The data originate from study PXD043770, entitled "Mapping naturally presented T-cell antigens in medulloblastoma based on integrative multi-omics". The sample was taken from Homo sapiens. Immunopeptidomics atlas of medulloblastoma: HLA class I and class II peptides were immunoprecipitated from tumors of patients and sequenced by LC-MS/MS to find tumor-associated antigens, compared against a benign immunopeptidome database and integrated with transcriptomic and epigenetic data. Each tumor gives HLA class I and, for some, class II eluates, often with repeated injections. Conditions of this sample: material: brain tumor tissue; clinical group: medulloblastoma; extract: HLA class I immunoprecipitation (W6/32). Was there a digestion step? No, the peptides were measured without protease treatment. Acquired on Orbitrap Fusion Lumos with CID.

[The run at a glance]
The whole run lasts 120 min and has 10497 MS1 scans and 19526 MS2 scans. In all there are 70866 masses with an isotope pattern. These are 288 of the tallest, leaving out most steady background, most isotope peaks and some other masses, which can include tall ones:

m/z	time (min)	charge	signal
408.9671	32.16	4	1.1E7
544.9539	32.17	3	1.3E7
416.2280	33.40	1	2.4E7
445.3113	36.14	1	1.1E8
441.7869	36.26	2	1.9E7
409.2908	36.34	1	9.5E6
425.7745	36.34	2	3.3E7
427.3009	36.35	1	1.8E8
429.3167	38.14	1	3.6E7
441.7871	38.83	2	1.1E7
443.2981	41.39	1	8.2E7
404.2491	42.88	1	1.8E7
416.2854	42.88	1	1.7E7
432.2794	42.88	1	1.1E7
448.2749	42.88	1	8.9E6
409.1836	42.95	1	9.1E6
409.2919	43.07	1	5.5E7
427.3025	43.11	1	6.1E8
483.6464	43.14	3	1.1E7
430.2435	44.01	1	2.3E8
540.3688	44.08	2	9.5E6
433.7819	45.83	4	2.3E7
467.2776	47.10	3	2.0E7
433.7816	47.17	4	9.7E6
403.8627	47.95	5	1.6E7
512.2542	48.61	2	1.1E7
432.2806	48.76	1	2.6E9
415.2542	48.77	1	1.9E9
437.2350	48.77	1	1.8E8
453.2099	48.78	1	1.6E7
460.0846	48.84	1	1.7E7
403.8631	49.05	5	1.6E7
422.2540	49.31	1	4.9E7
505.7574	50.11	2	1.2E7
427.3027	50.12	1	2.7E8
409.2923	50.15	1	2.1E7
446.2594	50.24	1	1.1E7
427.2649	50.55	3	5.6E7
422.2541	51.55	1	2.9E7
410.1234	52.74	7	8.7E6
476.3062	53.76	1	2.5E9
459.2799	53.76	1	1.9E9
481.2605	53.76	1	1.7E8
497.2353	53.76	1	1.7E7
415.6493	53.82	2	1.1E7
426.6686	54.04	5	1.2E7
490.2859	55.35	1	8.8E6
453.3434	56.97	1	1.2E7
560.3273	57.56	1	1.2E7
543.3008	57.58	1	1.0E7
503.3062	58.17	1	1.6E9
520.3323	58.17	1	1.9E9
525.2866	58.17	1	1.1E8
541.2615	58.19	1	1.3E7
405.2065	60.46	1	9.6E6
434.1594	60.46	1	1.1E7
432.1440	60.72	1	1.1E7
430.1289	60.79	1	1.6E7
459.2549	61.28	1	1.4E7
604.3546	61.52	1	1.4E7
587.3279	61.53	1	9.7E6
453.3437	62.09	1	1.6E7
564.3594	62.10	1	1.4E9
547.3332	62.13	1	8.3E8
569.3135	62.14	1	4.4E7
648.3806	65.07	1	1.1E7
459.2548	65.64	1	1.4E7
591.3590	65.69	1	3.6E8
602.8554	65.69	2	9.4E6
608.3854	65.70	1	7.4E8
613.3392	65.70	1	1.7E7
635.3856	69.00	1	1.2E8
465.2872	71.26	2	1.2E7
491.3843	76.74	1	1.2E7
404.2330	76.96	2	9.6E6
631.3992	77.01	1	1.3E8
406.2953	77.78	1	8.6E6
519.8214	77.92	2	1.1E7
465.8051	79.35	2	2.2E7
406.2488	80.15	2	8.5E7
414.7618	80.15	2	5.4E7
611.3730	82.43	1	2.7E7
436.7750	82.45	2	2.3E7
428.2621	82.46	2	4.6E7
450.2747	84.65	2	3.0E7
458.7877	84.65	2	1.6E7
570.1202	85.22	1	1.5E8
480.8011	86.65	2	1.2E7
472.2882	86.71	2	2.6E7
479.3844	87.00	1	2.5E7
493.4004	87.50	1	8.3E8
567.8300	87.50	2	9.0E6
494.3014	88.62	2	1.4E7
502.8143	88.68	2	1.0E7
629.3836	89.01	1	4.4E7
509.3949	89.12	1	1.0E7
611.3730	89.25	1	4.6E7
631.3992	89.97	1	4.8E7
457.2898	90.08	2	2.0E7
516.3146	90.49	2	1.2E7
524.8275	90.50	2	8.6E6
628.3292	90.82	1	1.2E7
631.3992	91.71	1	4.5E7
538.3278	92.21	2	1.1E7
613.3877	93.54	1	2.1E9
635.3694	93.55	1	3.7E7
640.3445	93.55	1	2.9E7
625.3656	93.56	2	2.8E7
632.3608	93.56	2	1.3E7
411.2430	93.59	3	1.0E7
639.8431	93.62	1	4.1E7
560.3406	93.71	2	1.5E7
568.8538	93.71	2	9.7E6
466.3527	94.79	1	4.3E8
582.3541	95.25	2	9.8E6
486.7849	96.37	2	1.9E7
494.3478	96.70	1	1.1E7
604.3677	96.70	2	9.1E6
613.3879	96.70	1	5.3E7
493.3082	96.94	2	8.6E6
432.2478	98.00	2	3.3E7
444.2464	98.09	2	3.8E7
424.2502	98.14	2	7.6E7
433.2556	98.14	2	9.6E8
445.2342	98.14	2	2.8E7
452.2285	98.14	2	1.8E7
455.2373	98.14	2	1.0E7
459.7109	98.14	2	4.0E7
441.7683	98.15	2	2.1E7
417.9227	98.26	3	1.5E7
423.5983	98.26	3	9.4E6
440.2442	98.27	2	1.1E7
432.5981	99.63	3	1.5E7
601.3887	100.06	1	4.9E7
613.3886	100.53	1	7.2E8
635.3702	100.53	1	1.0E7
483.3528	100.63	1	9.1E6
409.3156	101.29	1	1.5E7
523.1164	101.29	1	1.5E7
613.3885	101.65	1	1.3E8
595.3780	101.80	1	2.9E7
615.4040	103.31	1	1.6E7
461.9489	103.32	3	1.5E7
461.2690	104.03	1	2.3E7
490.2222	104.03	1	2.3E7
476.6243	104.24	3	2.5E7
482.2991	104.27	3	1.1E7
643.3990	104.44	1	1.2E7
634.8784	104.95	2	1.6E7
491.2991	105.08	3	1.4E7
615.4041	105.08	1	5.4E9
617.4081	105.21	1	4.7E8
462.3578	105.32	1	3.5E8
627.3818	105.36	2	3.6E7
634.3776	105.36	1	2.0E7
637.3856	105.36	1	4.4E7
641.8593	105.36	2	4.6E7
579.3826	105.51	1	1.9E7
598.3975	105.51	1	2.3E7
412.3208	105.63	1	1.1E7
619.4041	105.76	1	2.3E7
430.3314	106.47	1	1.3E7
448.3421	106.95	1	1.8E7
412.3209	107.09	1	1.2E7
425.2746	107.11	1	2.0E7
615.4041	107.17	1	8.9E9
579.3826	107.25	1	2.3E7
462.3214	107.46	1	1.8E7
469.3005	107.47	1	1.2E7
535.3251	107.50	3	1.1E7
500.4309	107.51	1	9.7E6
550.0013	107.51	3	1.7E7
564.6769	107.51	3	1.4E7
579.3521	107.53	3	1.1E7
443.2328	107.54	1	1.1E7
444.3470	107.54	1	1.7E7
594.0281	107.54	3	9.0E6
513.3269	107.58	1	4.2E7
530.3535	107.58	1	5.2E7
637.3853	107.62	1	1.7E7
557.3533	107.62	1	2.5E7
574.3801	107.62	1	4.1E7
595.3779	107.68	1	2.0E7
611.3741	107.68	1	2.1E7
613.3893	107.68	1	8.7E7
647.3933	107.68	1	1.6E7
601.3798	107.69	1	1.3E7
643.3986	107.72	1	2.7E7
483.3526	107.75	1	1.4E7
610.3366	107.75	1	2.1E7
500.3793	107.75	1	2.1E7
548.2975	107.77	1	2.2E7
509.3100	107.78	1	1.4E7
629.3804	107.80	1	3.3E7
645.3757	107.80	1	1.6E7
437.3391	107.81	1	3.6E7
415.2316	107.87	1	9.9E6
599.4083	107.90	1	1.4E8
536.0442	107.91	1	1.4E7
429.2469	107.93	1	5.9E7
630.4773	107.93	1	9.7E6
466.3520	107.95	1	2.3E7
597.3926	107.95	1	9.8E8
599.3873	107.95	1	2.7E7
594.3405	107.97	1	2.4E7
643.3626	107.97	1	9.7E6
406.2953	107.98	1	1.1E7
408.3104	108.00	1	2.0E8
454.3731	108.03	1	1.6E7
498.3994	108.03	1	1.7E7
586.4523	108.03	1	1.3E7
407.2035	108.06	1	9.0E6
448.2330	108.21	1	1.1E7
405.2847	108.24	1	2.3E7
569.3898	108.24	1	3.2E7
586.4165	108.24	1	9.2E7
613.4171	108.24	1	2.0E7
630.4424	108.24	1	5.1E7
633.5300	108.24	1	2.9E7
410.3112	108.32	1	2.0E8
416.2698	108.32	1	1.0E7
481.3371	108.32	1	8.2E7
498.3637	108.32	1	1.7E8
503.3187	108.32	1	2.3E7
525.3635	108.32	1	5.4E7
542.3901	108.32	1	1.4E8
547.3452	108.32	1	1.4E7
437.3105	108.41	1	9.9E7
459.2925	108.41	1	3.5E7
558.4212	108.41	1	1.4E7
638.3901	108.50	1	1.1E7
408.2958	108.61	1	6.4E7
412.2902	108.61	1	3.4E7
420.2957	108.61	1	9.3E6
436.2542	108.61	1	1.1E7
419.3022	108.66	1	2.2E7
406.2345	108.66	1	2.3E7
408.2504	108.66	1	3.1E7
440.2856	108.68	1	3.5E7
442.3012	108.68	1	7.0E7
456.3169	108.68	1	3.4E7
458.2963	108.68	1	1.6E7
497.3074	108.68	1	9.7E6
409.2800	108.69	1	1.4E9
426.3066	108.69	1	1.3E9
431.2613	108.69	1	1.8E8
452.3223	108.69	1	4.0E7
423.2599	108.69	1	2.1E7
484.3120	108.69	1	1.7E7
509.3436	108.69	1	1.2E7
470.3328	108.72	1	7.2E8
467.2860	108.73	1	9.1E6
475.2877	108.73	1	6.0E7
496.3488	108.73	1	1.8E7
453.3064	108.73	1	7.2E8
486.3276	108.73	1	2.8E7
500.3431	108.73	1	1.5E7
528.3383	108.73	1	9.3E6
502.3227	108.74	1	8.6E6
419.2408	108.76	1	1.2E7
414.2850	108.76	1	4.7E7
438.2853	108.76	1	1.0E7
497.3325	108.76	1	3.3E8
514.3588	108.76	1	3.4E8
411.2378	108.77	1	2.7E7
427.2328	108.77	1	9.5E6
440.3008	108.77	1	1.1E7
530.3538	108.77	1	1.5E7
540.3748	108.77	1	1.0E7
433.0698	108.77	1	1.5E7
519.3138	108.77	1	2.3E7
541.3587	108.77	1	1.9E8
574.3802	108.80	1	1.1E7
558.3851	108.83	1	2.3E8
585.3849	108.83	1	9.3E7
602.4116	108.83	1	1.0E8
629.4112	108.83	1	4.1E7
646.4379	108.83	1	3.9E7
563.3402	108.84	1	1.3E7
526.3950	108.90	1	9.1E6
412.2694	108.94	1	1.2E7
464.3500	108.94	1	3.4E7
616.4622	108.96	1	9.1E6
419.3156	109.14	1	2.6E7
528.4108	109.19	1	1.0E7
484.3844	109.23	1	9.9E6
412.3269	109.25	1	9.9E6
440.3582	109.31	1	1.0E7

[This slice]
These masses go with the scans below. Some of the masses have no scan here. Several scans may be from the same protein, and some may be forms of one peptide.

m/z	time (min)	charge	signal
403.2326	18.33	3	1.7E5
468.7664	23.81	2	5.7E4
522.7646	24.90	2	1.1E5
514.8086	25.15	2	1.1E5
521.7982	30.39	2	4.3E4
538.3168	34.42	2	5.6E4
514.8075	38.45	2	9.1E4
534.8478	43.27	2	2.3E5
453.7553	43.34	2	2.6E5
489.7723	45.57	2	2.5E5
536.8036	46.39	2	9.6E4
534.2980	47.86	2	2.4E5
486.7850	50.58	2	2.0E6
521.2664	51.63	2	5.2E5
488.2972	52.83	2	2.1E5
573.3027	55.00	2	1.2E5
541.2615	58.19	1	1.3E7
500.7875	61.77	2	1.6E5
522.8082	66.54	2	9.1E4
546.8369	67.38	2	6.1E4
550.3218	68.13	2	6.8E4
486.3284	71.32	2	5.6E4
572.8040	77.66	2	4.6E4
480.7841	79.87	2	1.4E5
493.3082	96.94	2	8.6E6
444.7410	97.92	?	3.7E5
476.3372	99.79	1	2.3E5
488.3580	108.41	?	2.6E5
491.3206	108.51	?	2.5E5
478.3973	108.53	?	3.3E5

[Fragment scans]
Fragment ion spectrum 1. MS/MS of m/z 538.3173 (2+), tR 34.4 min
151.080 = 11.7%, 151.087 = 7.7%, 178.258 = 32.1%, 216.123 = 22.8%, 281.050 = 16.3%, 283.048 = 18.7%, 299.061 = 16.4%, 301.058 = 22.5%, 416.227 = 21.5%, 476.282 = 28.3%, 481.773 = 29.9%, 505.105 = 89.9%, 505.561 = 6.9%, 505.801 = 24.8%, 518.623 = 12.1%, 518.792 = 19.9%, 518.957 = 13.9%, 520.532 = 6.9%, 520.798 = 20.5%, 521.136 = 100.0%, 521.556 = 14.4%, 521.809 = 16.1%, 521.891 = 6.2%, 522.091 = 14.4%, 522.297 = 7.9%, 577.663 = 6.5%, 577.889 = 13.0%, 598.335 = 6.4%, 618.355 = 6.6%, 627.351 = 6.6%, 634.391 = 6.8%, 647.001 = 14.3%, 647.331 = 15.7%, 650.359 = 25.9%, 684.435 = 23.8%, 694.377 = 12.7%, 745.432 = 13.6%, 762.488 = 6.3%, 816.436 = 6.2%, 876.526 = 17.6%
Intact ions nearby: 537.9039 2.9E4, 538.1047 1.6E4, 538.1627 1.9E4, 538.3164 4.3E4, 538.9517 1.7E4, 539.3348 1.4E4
Match: AQNKLFNKI
Confidence in the match: 0.90
From: KAT8 regulatory NSL complex subunit 3 (KANSL3, Q9P2N6)
Annotation:
- y5, 634.391
- y6, 762.488
- b7, 816.436
- y7, 876.526

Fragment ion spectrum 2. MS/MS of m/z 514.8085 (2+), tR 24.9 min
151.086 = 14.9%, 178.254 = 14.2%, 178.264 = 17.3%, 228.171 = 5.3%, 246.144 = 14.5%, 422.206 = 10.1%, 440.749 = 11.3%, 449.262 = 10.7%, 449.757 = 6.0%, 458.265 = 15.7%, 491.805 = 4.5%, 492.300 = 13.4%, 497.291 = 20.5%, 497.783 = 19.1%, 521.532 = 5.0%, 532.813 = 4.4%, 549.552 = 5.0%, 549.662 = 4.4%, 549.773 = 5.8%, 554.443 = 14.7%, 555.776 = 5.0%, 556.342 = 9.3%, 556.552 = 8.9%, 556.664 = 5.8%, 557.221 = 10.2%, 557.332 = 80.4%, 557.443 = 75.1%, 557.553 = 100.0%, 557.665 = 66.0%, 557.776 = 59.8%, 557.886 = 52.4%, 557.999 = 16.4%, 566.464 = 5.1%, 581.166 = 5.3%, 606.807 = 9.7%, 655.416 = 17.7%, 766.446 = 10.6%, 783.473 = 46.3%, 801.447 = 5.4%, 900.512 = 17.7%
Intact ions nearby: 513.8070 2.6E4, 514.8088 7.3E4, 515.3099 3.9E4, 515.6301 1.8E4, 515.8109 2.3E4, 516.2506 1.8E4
Match: KVKAEVQNL
Confidence in the match: 0.99
From: Catenin alpha-1 (CTNNA1, P35221) (or a close relative)
Annotation:
- b2, 228.171
- y2, 246.144
- b8-NH3^2, 440.749
- b8^2, 449.262
- b5, 556.342
- b6, 655.416
- b7-NH3, 766.446
- b7, 783.473
- y7, 801.447
- y8, 900.512

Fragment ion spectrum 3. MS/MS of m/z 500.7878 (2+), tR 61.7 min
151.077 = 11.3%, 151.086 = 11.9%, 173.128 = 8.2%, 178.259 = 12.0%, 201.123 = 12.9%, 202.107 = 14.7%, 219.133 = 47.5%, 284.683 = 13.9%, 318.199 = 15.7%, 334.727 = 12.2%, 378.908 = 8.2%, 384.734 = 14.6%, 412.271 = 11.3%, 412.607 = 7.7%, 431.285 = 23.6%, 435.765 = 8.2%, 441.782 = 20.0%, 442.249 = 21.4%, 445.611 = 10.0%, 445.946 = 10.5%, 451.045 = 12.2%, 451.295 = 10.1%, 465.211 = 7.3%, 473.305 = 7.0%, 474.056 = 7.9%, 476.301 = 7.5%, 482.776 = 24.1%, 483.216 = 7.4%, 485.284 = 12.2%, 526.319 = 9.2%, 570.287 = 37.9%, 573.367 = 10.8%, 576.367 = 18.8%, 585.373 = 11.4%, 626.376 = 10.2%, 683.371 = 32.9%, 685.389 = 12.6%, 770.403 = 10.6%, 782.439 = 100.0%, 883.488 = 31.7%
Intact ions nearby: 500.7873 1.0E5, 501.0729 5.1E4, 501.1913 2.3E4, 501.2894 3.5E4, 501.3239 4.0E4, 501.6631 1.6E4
Match: VLDGGQIVTV
Confidence in the match: 0.85
From: Excitatory amino acid transporter 2 (SLC1A2, P43004)
Annotation:
- y2-H2O, 201.123
- y2, 219.133
- y3, 318.199
- y4, 431.285
- b6, 570.287
- b7, 683.371
- y8-H2O, 770.403
- b8, 782.439
- b9, 883.488

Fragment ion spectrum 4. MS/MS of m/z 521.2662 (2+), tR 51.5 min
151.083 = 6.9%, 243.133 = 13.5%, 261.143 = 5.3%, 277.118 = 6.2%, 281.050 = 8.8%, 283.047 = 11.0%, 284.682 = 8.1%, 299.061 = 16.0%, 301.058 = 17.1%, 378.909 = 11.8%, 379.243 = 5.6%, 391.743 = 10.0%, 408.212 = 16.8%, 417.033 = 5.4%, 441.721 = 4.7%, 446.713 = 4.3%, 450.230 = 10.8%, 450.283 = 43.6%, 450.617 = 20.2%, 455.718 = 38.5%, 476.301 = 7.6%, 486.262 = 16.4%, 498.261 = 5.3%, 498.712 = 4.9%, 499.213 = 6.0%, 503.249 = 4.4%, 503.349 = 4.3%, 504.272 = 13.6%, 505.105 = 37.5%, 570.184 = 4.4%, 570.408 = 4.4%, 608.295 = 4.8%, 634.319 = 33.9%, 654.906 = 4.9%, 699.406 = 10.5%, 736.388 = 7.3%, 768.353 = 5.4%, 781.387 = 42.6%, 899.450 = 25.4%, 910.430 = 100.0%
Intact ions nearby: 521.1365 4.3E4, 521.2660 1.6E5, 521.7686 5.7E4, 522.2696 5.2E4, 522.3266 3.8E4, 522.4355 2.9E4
Match: AAYKEAFEI
Confidence in the match: 0.99
From: 14-3-3 protein eta (YWHAH, Q04917)
Annotation:
- y2-H2O, 243.133
- y2, 261.143
- internal-FE, 277.118
- y3, 408.212
- b8-H2O^2, 446.713
- y7^2, 450.230
- b8^2, 455.718
- y5, 608.295
- b6, 634.319
- y6, 736.388
- b7, 781.387
- y7, 899.450
- b8, 910.430

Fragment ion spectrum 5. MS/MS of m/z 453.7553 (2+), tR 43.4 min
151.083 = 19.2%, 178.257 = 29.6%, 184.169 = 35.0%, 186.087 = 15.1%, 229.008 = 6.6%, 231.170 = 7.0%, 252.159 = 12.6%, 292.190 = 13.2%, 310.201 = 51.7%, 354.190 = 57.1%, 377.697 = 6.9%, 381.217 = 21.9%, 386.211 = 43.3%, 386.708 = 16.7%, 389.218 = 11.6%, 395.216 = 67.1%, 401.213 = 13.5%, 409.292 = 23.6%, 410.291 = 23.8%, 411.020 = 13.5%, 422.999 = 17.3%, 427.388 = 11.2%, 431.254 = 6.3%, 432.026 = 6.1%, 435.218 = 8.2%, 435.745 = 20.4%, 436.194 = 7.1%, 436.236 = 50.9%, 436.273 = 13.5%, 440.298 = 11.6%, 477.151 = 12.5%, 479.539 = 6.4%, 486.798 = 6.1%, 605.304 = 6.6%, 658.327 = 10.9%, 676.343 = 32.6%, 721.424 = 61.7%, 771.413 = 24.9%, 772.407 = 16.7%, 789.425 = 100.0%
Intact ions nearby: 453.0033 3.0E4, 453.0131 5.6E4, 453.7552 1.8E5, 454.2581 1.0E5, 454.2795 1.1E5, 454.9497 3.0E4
Match: GQSKGFALV
Confidence in the match: 0.99
From: Cleavage and polyadenylation specificity factor subunit 6 (CPSF6, Q16630)
Annotation:
- b2, 186.087
- y2, 231.170
- b8-H2O^2, 386.211
- internal-GFAL, 389.218
- b8^2, 395.216
- b4, 401.213
- b6, 605.304
- b7-H2O, 658.327
- b7, 676.343
- y7, 721.424
- b8-H2O, 771.413
- b8, 789.425

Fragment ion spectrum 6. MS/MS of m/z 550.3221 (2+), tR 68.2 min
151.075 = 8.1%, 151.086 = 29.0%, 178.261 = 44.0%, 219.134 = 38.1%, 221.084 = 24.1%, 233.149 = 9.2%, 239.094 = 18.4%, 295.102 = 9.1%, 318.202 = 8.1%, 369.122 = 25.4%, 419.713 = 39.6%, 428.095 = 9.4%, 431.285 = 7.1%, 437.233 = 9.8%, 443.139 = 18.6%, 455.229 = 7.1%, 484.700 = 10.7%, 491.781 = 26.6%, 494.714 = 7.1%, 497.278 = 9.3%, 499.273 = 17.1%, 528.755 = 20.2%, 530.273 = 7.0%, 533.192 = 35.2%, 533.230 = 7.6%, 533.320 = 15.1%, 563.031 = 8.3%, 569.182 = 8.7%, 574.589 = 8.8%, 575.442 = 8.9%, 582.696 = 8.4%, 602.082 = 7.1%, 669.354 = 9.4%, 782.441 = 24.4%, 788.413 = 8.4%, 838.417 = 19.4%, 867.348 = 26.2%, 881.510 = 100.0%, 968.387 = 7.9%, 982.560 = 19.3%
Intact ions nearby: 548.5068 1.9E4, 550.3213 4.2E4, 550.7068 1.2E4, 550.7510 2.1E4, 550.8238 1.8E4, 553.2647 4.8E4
Against scan 3, this peptide measures about 99.07 Da heavier. Shared peaks include that scan's y2, y3 and y4. Moved by the same mass: scan 3's b6 to 669.354 (b7 here), b7 to 782.441 (b8 here), b8 to 881.510 (b9 here), b9 to 982.560 (b10 here).
Match: VVLDGGQIVTV
Confidence in the match: 0.99
From: Excitatory amino acid transporter 2 (SLC1A2, P43004)
Annotation:
- y2, 219.134
- y3, 318.202
- y4, 431.285
- b7, 669.354
- b8, 782.441
- y8, 788.413
- b9, 881.510
- b10, 982.560

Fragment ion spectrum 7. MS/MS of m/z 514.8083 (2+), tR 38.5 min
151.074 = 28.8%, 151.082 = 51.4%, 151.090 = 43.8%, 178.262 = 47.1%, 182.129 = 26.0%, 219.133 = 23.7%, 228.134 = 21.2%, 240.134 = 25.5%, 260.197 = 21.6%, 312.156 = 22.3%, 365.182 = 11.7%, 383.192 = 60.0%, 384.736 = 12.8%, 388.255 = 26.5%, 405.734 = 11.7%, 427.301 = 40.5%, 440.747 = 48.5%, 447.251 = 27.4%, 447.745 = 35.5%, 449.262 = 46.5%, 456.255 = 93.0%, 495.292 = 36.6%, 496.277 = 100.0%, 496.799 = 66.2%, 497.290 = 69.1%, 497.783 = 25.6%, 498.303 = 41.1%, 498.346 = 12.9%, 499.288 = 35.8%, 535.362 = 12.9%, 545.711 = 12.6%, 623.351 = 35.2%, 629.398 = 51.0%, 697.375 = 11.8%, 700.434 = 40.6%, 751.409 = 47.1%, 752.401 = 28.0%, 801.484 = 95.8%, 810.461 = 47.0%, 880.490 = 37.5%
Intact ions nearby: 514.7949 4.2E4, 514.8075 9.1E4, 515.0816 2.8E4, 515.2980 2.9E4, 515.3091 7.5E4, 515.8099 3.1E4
Match: QVTALQQKI
Confidence in the match: 0.99
From: Nesprin-2 (SYNE2, Q8WXH0)
Annotation:
- b2, 228.134
- y2, 260.197
- b3-NH3, 312.156
- b4-NH3, 383.192
- y3, 388.255
- b8-NH3^2, 440.747
- b8^2, 449.262
- b5-H2O, 495.292
- b5-NH3, 496.277
- y4-H2O, 498.303
- y4-NH3, 499.288
- b6-H2O, 623.351
- y5, 629.398
- y6, 700.434
- b7-H2O, 751.409
- y7, 801.484
- b8-NH3, 880.490

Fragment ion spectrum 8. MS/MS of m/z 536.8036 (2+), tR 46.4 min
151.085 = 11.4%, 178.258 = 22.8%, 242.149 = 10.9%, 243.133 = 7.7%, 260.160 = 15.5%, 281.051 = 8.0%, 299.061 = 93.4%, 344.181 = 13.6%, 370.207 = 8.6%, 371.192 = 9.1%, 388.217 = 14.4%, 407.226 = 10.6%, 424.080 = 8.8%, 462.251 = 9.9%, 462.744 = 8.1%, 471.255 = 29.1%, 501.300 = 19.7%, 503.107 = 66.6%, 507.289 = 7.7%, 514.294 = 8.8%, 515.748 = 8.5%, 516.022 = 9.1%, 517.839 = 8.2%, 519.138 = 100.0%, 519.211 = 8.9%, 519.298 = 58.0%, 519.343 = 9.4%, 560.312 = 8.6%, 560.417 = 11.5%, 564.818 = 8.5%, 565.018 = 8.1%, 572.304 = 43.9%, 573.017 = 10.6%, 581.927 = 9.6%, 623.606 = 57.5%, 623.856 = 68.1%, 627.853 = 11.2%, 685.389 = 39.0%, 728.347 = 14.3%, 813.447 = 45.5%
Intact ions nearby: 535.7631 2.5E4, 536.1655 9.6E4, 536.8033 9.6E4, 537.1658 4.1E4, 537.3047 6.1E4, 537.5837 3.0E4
Match: KQTDVLQQL
Confidence in the match: 0.98
From: Cytoplasmic dynein 1 heavy chain 1 (DYNC1H1, Q14204)
Annotation:
- y2-H2O, 242.149
- y2-NH3, 243.133
- y2, 260.160
- y3-H2O, 370.207
- y3-NH3, 371.192
- y3, 388.217
- b7^2, 407.226
- b8-H2O^2, 462.251
- b8-NH3^2, 462.744
- b8^2, 471.255
- y4, 501.300
- b5, 572.304
- b6, 685.389
- b7, 813.447

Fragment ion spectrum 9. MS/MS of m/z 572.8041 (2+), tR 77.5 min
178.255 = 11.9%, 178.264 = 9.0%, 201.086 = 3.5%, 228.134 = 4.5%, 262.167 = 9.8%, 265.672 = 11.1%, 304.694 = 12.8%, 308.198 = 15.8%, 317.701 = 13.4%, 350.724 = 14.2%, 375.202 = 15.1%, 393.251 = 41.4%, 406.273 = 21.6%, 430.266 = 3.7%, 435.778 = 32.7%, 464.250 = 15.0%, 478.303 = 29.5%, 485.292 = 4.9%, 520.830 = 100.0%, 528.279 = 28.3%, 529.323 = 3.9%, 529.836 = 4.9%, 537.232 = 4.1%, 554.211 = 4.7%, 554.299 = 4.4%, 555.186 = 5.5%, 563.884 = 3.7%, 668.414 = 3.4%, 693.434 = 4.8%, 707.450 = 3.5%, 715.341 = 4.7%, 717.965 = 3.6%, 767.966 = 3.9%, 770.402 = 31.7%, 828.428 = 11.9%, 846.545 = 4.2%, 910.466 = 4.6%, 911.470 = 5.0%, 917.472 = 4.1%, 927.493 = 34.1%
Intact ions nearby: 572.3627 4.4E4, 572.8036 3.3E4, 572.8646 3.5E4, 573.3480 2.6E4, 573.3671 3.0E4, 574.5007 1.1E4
Match: NLFPENLVQA
Confidence in the match: 0.99
From: Excitatory amino acid transporter 2 (SLC1A2, P43004)
Annotation:
- y2-NH3, 201.086
- b2, 228.134
- b3, 375.202
- y4, 430.266
- b6, 715.341
- y7, 770.402
- b7, 828.428
- b8-NH3, 910.466
- b8-NH3+i, 911.470
- y8, 917.472
- b8, 927.493

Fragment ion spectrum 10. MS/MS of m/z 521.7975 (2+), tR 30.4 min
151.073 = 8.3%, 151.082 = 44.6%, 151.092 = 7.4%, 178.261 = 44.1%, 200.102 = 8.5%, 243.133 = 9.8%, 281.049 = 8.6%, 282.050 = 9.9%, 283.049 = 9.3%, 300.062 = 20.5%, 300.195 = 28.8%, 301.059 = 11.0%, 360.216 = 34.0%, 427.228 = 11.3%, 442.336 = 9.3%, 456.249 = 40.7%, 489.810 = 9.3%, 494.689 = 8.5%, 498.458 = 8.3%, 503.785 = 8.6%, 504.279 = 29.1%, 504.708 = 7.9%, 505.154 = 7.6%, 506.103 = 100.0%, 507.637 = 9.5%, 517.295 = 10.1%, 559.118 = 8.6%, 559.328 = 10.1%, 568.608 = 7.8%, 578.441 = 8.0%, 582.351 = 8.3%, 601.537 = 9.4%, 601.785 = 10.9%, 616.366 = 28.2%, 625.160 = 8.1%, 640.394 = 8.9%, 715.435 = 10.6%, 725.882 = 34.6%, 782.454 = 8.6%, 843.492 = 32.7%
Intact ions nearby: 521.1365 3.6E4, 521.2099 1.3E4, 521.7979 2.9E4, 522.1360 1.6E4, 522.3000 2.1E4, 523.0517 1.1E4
Match: AQQVVKQEL
Confidence in the match: 0.99
From: Transcription factor EB (TFEB, P19484)
Annotation:
- b2, 200.102
- y2-H2O, 243.133
- b4, 427.228
- b8^2, 456.249
- y4, 517.295
- y5, 616.366
- y6, 715.435
- b7, 782.454
- y7, 843.492

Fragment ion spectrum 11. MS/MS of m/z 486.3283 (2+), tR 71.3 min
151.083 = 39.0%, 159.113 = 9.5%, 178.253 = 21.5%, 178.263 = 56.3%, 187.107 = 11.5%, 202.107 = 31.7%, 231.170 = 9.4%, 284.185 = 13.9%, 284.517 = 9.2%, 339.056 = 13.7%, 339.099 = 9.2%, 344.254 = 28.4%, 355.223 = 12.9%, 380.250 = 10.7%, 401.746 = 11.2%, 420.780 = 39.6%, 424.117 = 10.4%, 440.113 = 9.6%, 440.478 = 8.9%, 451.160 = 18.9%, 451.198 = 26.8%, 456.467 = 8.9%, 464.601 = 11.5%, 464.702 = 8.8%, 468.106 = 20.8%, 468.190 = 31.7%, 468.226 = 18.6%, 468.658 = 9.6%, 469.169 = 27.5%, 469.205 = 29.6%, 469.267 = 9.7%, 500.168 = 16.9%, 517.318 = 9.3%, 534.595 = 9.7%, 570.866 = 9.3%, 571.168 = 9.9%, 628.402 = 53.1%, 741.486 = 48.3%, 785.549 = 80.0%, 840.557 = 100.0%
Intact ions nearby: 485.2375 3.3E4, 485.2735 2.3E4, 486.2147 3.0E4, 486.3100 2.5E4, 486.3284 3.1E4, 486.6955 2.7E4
Match: SVSKLLLVI
Confidence in the match: 0.99
From: Protein Aster-B (GRAMD1B, Q3KR37)
Annotation:
- a2, 159.113
- b2, 187.107
- y2, 231.170
- y3, 344.254
- b8^2, 420.780
- b6, 628.402
- b7, 741.486
- y7, 785.549
- b8, 840.557

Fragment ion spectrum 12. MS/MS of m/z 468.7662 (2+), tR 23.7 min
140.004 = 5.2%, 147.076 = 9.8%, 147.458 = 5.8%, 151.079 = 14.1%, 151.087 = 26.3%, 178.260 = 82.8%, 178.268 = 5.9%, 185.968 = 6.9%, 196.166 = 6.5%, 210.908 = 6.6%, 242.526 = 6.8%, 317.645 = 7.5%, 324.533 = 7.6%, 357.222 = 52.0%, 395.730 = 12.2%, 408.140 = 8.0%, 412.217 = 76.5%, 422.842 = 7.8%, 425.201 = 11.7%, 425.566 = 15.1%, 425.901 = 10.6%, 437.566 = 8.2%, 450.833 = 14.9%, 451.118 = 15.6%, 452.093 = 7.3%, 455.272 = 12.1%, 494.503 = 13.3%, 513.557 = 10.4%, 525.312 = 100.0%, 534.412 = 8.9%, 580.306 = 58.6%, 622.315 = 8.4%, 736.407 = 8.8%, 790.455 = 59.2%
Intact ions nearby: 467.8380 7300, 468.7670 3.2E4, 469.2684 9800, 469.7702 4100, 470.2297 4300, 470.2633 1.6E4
Match: VTRPAPPAQ
Confidence in the match: 0.95
From: Epsin-2 (EPN2, O95208)
Annotation:
- y1, 147.076
- b3, 357.222
- b8^2, 395.730
- y4, 412.217
- b5, 525.312
- y6, 580.306
- y7, 736.407
- b8, 790.455

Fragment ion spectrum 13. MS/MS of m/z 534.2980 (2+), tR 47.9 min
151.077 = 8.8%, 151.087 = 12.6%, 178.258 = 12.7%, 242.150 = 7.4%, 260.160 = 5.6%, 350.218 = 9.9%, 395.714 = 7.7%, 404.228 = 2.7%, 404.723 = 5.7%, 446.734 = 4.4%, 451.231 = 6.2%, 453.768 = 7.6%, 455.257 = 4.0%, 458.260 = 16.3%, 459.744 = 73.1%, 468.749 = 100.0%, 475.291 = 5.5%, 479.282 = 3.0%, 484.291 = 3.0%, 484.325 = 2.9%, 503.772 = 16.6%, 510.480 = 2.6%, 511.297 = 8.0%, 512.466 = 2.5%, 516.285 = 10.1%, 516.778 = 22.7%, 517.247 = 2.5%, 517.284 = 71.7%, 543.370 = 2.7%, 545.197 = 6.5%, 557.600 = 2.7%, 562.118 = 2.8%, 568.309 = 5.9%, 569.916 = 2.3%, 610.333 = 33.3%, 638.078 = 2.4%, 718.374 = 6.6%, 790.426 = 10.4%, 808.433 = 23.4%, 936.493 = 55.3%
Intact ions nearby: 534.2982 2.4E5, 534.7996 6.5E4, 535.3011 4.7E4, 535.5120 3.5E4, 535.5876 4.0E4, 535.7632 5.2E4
Match: VLHPYPTQI
Confidence in the match: 0.99
From: Dolichyl-diphosphooligosaccharide--protein glycosyltransferase subunit 1 (RPN1, P04843)
Annotation:
- y2-H2O, 242.150
- y2, 260.160
- b3, 350.218
- b7-H2O^2, 395.714
- b7^2, 404.723
- y4, 458.260
- b8-H2O^2, 459.744
- b8^2, 468.749
- b5, 610.333
- y6, 718.374
- b7-H2O, 790.426
- b7, 808.433
- b8, 936.493

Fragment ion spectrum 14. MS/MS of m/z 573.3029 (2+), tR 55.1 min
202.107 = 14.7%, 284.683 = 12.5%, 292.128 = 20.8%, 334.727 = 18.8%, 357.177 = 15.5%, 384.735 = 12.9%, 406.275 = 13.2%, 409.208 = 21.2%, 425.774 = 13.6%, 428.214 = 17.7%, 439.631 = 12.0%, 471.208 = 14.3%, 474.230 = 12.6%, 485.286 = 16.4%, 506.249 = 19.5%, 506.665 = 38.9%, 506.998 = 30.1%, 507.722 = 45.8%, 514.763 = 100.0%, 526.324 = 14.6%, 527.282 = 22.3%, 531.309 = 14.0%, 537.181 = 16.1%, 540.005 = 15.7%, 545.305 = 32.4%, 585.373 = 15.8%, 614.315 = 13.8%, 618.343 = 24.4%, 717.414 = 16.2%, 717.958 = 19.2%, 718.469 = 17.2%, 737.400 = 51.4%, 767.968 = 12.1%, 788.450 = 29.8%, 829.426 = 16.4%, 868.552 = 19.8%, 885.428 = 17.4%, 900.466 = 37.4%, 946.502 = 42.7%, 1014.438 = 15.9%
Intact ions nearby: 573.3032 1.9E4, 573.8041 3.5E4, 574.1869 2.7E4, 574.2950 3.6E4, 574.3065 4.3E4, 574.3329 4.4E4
Match: AQYKFVYQV
Confidence in the match: 0.99
From: Tyrosine-protein phosphatase non-receptor type 14 (PTPN14, Q15678)
Annotation:
- y3, 409.208
- b4-NH3, 474.230
- b8-NH3^2, 506.249
- b8^2, 514.763
- b6, 737.400
- b7, 900.466
- y7, 946.502

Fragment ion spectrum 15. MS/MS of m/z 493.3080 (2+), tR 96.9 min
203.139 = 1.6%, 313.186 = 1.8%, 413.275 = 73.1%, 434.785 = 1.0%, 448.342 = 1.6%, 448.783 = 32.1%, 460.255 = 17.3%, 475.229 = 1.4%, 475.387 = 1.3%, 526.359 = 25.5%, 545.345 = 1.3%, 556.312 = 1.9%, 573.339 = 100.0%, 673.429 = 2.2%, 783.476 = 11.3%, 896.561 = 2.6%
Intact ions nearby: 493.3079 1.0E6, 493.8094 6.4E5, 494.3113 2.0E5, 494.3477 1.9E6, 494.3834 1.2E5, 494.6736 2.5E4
Match: AQLFLPLLA
Confidence in the match: 0.99
From: Brevican core protein (BCAN, Q96GW7)
Annotation:
- y2, 203.139
- b3, 313.186
- y4, 413.275
- b4, 460.255
- y5, 526.359
- a5, 545.345
- b5-NH3, 556.312
- b5, 573.339
- y6, 673.429
- b7, 783.476
- b8, 896.561

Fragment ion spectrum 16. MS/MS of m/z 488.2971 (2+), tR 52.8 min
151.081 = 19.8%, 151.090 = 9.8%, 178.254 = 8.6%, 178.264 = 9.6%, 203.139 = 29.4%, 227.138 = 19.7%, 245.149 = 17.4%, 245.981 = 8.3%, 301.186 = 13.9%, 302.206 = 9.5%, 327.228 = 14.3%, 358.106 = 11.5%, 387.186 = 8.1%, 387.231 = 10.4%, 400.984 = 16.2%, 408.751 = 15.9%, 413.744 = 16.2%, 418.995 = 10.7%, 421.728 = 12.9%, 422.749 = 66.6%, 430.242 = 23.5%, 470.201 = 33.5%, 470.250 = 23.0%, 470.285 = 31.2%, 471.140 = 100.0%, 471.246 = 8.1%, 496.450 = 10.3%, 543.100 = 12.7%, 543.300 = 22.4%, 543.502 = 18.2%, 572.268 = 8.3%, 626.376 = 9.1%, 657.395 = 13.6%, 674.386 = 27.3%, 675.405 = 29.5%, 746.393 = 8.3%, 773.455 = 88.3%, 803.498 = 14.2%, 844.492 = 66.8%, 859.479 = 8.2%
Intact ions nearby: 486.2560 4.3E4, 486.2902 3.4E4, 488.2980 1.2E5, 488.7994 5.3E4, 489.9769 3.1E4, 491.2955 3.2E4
Match: ATKPLYVAL
Confidence in the match: 0.99
From: Polyadenylate-binding protein 1 (PABPC1, P11940) (or a close relative)
Annotation:
- y2, 203.139
- b3, 301.186
- y3, 302.206
- b7^2, 387.231
- b8-H2O^2, 413.744
- b8^2, 422.749
- b6, 674.386
- y6, 675.405
- b7, 773.455
- y7, 803.498
- b8, 844.492

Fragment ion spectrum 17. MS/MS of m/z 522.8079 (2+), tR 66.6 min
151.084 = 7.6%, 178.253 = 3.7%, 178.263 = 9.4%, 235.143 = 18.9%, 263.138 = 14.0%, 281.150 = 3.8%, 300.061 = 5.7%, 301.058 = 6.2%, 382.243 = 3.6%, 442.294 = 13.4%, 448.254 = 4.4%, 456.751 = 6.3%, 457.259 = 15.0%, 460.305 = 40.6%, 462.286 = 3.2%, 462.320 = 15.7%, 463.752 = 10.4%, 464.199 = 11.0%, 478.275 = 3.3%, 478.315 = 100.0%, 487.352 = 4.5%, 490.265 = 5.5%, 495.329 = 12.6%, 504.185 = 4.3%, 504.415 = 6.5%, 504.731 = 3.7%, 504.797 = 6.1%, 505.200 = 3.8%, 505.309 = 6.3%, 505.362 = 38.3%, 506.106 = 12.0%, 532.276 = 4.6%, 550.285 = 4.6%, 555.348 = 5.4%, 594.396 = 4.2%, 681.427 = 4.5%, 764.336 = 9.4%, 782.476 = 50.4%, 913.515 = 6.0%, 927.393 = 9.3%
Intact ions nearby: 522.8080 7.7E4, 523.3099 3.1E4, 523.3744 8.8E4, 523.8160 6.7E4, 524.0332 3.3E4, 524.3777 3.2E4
Match: YVTSVILHI
Confidence in the match: 0.99
From: Vacuolar protein sorting-associated protein 53 homolog (VPS53, Q5VIR6)
Annotation:
- a2, 235.143
- b2, 263.138
- y3, 382.243
- b8-H2O^2, 448.254
- b8^2, 457.259
- y4, 495.329
- b5-H2O, 532.276
- b5, 550.285
- y5, 594.396
- y6, 681.427
- y7, 782.476
- b8, 913.515

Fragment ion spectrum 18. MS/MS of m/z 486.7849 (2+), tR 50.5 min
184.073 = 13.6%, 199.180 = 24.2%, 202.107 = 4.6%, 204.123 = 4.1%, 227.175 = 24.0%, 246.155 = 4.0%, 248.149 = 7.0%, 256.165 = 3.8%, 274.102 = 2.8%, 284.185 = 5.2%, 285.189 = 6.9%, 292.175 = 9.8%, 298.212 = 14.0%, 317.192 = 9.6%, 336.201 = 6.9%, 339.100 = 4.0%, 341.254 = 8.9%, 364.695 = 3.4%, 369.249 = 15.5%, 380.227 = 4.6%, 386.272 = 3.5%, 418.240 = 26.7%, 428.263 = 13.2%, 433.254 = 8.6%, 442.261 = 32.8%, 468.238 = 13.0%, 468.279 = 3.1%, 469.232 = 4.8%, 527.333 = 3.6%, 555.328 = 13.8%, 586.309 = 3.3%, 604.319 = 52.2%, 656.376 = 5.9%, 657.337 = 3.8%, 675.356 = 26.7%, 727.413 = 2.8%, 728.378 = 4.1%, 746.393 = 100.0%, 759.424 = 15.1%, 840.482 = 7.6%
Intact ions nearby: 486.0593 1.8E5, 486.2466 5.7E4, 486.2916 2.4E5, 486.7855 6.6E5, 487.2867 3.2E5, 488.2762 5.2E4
Match: LLAAWTARA
Confidence in the match: 0.99
From: Amyloid-beta precursor protein (APP, P05067)
Annotation:
- a2, 199.180
- b2, 227.175
- y2, 246.155
- internal-LAA, 256.165
- b3, 298.212
- y3, 317.192
- a4, 341.254
- y7-H2O^2, 364.695
- b4, 369.249
- y4, 418.240
- b8-H2O^2, 433.254
- b8^2, 442.261
- a5, 527.333
- b5, 555.328
- y5-H2O, 586.309
- y5, 604.319
- b6, 656.376
- y6, 675.356
- b7, 727.413
- y7-H2O, 728.378
- y7, 746.393

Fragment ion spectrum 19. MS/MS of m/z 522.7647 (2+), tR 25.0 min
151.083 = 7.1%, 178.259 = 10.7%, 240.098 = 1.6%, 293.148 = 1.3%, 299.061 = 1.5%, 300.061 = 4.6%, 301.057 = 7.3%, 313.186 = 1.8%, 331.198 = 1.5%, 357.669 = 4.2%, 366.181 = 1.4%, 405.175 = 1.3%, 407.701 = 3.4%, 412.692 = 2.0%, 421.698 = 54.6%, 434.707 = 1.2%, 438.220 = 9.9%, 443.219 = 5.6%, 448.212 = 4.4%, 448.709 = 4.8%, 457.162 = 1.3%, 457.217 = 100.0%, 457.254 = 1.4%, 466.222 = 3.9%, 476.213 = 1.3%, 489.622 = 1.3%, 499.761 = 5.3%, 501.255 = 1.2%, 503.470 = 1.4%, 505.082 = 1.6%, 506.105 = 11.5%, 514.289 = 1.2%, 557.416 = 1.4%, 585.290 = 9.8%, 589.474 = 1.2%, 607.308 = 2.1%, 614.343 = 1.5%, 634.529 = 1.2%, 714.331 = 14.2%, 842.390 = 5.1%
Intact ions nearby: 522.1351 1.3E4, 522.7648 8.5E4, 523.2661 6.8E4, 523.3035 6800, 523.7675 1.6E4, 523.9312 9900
Match: RSGHFEQAI
Confidence in the match: 0.99
From: Spectrin beta chain, non-erythrocytic 1 (SPTBN1, Q01082)
Annotation:
- b5^2, 293.148
- y3-H2O, 313.186
- y3, 331.198
- b6^2, 357.669
- internal-FEQ, 405.175
- b7-H2O^2, 412.692
- b7^2, 421.698
- b4, 438.220
- b8-H2O^2, 448.212
- b8^2, 457.217
- internal-FEQA, 476.213
- b5, 585.290
- y5, 607.308
- b6, 714.331
- b7, 842.390

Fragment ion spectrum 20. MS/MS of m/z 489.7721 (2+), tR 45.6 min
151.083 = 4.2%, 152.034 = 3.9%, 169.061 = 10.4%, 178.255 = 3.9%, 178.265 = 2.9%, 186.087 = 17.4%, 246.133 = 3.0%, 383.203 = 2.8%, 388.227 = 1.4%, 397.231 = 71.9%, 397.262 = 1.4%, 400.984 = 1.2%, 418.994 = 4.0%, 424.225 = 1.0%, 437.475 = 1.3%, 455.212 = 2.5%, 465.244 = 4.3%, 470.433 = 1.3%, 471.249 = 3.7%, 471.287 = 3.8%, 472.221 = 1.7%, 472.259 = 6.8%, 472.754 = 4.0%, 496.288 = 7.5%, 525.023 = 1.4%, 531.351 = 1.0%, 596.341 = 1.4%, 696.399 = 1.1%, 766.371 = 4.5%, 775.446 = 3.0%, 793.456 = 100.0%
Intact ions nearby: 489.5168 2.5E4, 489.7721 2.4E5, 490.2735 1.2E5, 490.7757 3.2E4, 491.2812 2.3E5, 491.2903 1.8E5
Match: GQPSIINHI
Confidence in the match: 0.99
From: BTB/POZ domain-containing protein 9 (BTBD9, Q96Q07)
Annotation:
- b2-NH3, 169.061
- b2, 186.087
- y3, 383.203
- y7-H2O^2, 388.227
- y7^2, 397.231
- b8^2, 424.225
- b5-H2O, 465.244
- y4, 496.288
- b6, 596.341
- y6, 696.399
- y7-H2O, 775.446
- y7, 793.456

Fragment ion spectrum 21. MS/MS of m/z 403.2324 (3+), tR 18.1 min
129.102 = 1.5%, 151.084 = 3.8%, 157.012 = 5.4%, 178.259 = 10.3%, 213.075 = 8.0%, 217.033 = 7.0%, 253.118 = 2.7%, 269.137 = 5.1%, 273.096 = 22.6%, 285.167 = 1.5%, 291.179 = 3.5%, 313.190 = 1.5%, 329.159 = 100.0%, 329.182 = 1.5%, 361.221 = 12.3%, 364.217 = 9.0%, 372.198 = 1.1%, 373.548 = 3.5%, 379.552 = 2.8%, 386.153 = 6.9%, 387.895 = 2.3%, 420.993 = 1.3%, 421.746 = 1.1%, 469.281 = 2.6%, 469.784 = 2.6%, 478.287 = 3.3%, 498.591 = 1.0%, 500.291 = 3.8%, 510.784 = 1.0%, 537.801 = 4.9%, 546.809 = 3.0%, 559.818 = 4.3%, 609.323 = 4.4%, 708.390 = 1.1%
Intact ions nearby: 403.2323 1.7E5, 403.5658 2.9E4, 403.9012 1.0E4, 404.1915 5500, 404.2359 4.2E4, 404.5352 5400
Match: RQSKVDKLYA
Confidence in the match: 0.90
From: Spectrin beta chain, non-erythrocytic 1 (SPTBN1, Q01082)
Annotation:
- y2, 253.118
- b2, 285.167
- b5-H2O^2, 291.179
- b3, 372.198
- b7^2, 421.746
- b8-H2O^2, 469.281
- b8-H2O^2+i, 469.784
- b8^2, 478.287
- b4, 500.291
- b9^2, 559.818
- y5, 609.323
- y6, 708.390

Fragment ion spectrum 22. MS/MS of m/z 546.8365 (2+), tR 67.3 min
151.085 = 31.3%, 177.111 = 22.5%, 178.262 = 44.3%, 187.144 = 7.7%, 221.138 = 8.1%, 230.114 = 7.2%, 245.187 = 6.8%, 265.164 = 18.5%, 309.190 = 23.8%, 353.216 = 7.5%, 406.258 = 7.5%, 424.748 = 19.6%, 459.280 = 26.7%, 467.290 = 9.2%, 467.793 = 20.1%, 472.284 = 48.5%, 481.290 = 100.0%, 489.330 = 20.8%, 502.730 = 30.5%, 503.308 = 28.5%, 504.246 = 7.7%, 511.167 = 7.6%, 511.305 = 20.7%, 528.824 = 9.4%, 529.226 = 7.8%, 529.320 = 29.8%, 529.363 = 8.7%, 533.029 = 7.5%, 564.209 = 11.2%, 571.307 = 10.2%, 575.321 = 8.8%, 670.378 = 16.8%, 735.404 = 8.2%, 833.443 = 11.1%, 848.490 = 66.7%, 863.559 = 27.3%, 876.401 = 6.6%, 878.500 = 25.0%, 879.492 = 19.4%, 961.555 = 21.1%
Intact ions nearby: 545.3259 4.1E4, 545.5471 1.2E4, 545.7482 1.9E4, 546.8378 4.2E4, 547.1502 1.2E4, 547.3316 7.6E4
Match: TQTKLYLIL
Confidence in the match: 0.95
From: SNF-related serine/threonine-protein kinase (SNRK, Q9NRH2)
Annotation:
- b2, 230.114
- y2, 245.187
- b7^2, 424.748
- b8-H2O^2, 472.284
- b8^2, 481.290
- b6, 735.404
- b7, 848.490
- y7, 863.559

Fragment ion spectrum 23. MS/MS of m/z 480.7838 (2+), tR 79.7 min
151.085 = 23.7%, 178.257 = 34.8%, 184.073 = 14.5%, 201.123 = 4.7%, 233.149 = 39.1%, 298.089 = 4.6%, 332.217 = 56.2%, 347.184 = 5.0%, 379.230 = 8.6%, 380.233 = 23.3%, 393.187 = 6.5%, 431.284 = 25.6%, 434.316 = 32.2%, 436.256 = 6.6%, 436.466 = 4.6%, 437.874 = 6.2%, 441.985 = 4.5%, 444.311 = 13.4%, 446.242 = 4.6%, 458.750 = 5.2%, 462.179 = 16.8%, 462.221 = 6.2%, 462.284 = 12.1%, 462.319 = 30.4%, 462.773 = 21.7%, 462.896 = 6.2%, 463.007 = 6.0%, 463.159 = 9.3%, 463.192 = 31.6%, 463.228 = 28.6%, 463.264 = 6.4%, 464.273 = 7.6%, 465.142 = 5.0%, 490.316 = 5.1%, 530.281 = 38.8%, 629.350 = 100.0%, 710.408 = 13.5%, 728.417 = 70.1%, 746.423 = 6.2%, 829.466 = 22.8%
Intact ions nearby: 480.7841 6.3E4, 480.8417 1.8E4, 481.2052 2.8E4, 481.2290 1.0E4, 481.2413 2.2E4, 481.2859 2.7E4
Match: TLSDIVVTL
Confidence in the match: 0.99
From: Transcription initiation factor TFIID subunit 8 (TAF8, Q7Z7C8)
Annotation:
- internal-LS, 201.123
- y2, 233.149
- y3, 332.217
- y4, 431.284
- b5, 530.281
- b6, 629.350
- b7-H2O, 710.408
- b7, 728.417
- y7, 746.423
- b8, 829.466

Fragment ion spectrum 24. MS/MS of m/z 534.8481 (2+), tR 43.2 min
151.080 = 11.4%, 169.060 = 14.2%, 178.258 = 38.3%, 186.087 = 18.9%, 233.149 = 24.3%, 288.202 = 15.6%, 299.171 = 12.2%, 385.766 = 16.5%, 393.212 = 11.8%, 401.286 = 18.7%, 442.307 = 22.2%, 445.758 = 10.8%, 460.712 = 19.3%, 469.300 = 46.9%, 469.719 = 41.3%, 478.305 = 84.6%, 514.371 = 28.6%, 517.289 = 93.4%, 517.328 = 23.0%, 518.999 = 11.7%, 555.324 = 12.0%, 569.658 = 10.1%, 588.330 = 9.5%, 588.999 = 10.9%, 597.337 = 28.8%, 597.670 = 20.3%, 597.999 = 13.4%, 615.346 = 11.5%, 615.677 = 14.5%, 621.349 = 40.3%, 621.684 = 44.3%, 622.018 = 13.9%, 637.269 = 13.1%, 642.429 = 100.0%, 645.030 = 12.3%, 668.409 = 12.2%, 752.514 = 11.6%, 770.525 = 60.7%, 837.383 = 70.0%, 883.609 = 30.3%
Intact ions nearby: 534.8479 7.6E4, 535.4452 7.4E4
Match: GQIKQIIRI
Confidence in the match: 0.50
Not ruled out: ANLKQIRLI, 0.45
The evidence is split between these peptides.
From: Neurofibromin (NF1, P21359), if the peptide is right
Annotation, taking the likeliest candidate:
- b2-NH3, 169.060
- b2, 186.087
- y2, 288.202
- b3, 299.171
- y6^2, 385.766
- y3, 401.286
- y7^2, 442.307
- b8^2, 469.300
- y4, 514.371
- b5, 555.324
- y5, 642.429
- b6, 668.409
- y6, 770.525
- y7, 883.609

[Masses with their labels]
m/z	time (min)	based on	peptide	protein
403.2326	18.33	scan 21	RQSKVDKLYA	SPTBN1
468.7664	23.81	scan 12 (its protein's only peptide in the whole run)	VTRPAPPAQ	EPN2 (rests on one peptide)
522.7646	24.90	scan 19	RSGHFEQAI	SPTBN1
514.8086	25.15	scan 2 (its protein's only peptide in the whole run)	KVKAEVQNL	CTNNA1 (or a close relative) (rests on one peptide)
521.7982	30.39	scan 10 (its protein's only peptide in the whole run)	AQQVVKQEL	TFEB (rests on one peptide)
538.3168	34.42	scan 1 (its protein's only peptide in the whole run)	AQNKLFNKI	KANSL3 (rests on one peptide)
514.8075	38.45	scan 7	QVTALQQKI	SYNE2
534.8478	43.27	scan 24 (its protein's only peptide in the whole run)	GQIKQIIRI (uncertain)	NF1, if the peptide is right (rests on one peptide)
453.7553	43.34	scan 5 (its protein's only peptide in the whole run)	GQSKGFALV	CPSF6 (rests on one peptide)
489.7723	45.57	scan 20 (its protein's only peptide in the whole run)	GQPSIINHI	BTBD9 (rests on one peptide)
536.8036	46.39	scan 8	KQTDVLQQL	DYNC1H1
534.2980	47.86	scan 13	VLHPYPTQI	RPN1
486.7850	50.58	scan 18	LLAAWTARA	APP
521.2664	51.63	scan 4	AAYKEAFEI	YWHAH
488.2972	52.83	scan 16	ATKPLYVAL	PABPC1 (or a close relative)
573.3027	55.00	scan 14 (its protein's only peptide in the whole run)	AQYKFVYQV	PTPN14 (rests on one peptide)
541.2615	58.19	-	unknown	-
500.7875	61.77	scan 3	VLDGGQIVTV	SLC1A2
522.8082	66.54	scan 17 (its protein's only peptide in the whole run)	YVTSVILHI	VPS53 (rests on one peptide)
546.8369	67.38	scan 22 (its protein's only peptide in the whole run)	TQTKLYLIL	SNRK (rests on one peptide)
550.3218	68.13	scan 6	VVLDGGQIVTV	SLC1A2
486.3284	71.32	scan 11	SVSKLLLVI	GRAMD1B
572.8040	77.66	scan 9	NLFPENLVQA	SLC1A2
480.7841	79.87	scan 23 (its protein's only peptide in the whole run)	TLSDIVVTL	TAF8 (rests on one peptide)
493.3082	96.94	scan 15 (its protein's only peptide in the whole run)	AQLFLPLLA	BCAN (rests on one peptide)
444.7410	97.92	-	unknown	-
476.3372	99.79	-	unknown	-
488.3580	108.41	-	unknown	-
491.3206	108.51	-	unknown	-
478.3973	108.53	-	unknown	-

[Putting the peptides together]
- Scans 3, 6 and 9: 3 peptides of Excitatory amino acid transporter 2 (SLC1A2, P43004). These scans cover residues 174-183 and 418-428 of its 574 residues.
- Scans 19 and 21: 2 peptides of Spectrin beta chain, non-erythrocytic 1 (SPTBN1, Q01082). These scans cover residues 690-698 and 1672-1681 of its 2364 residues.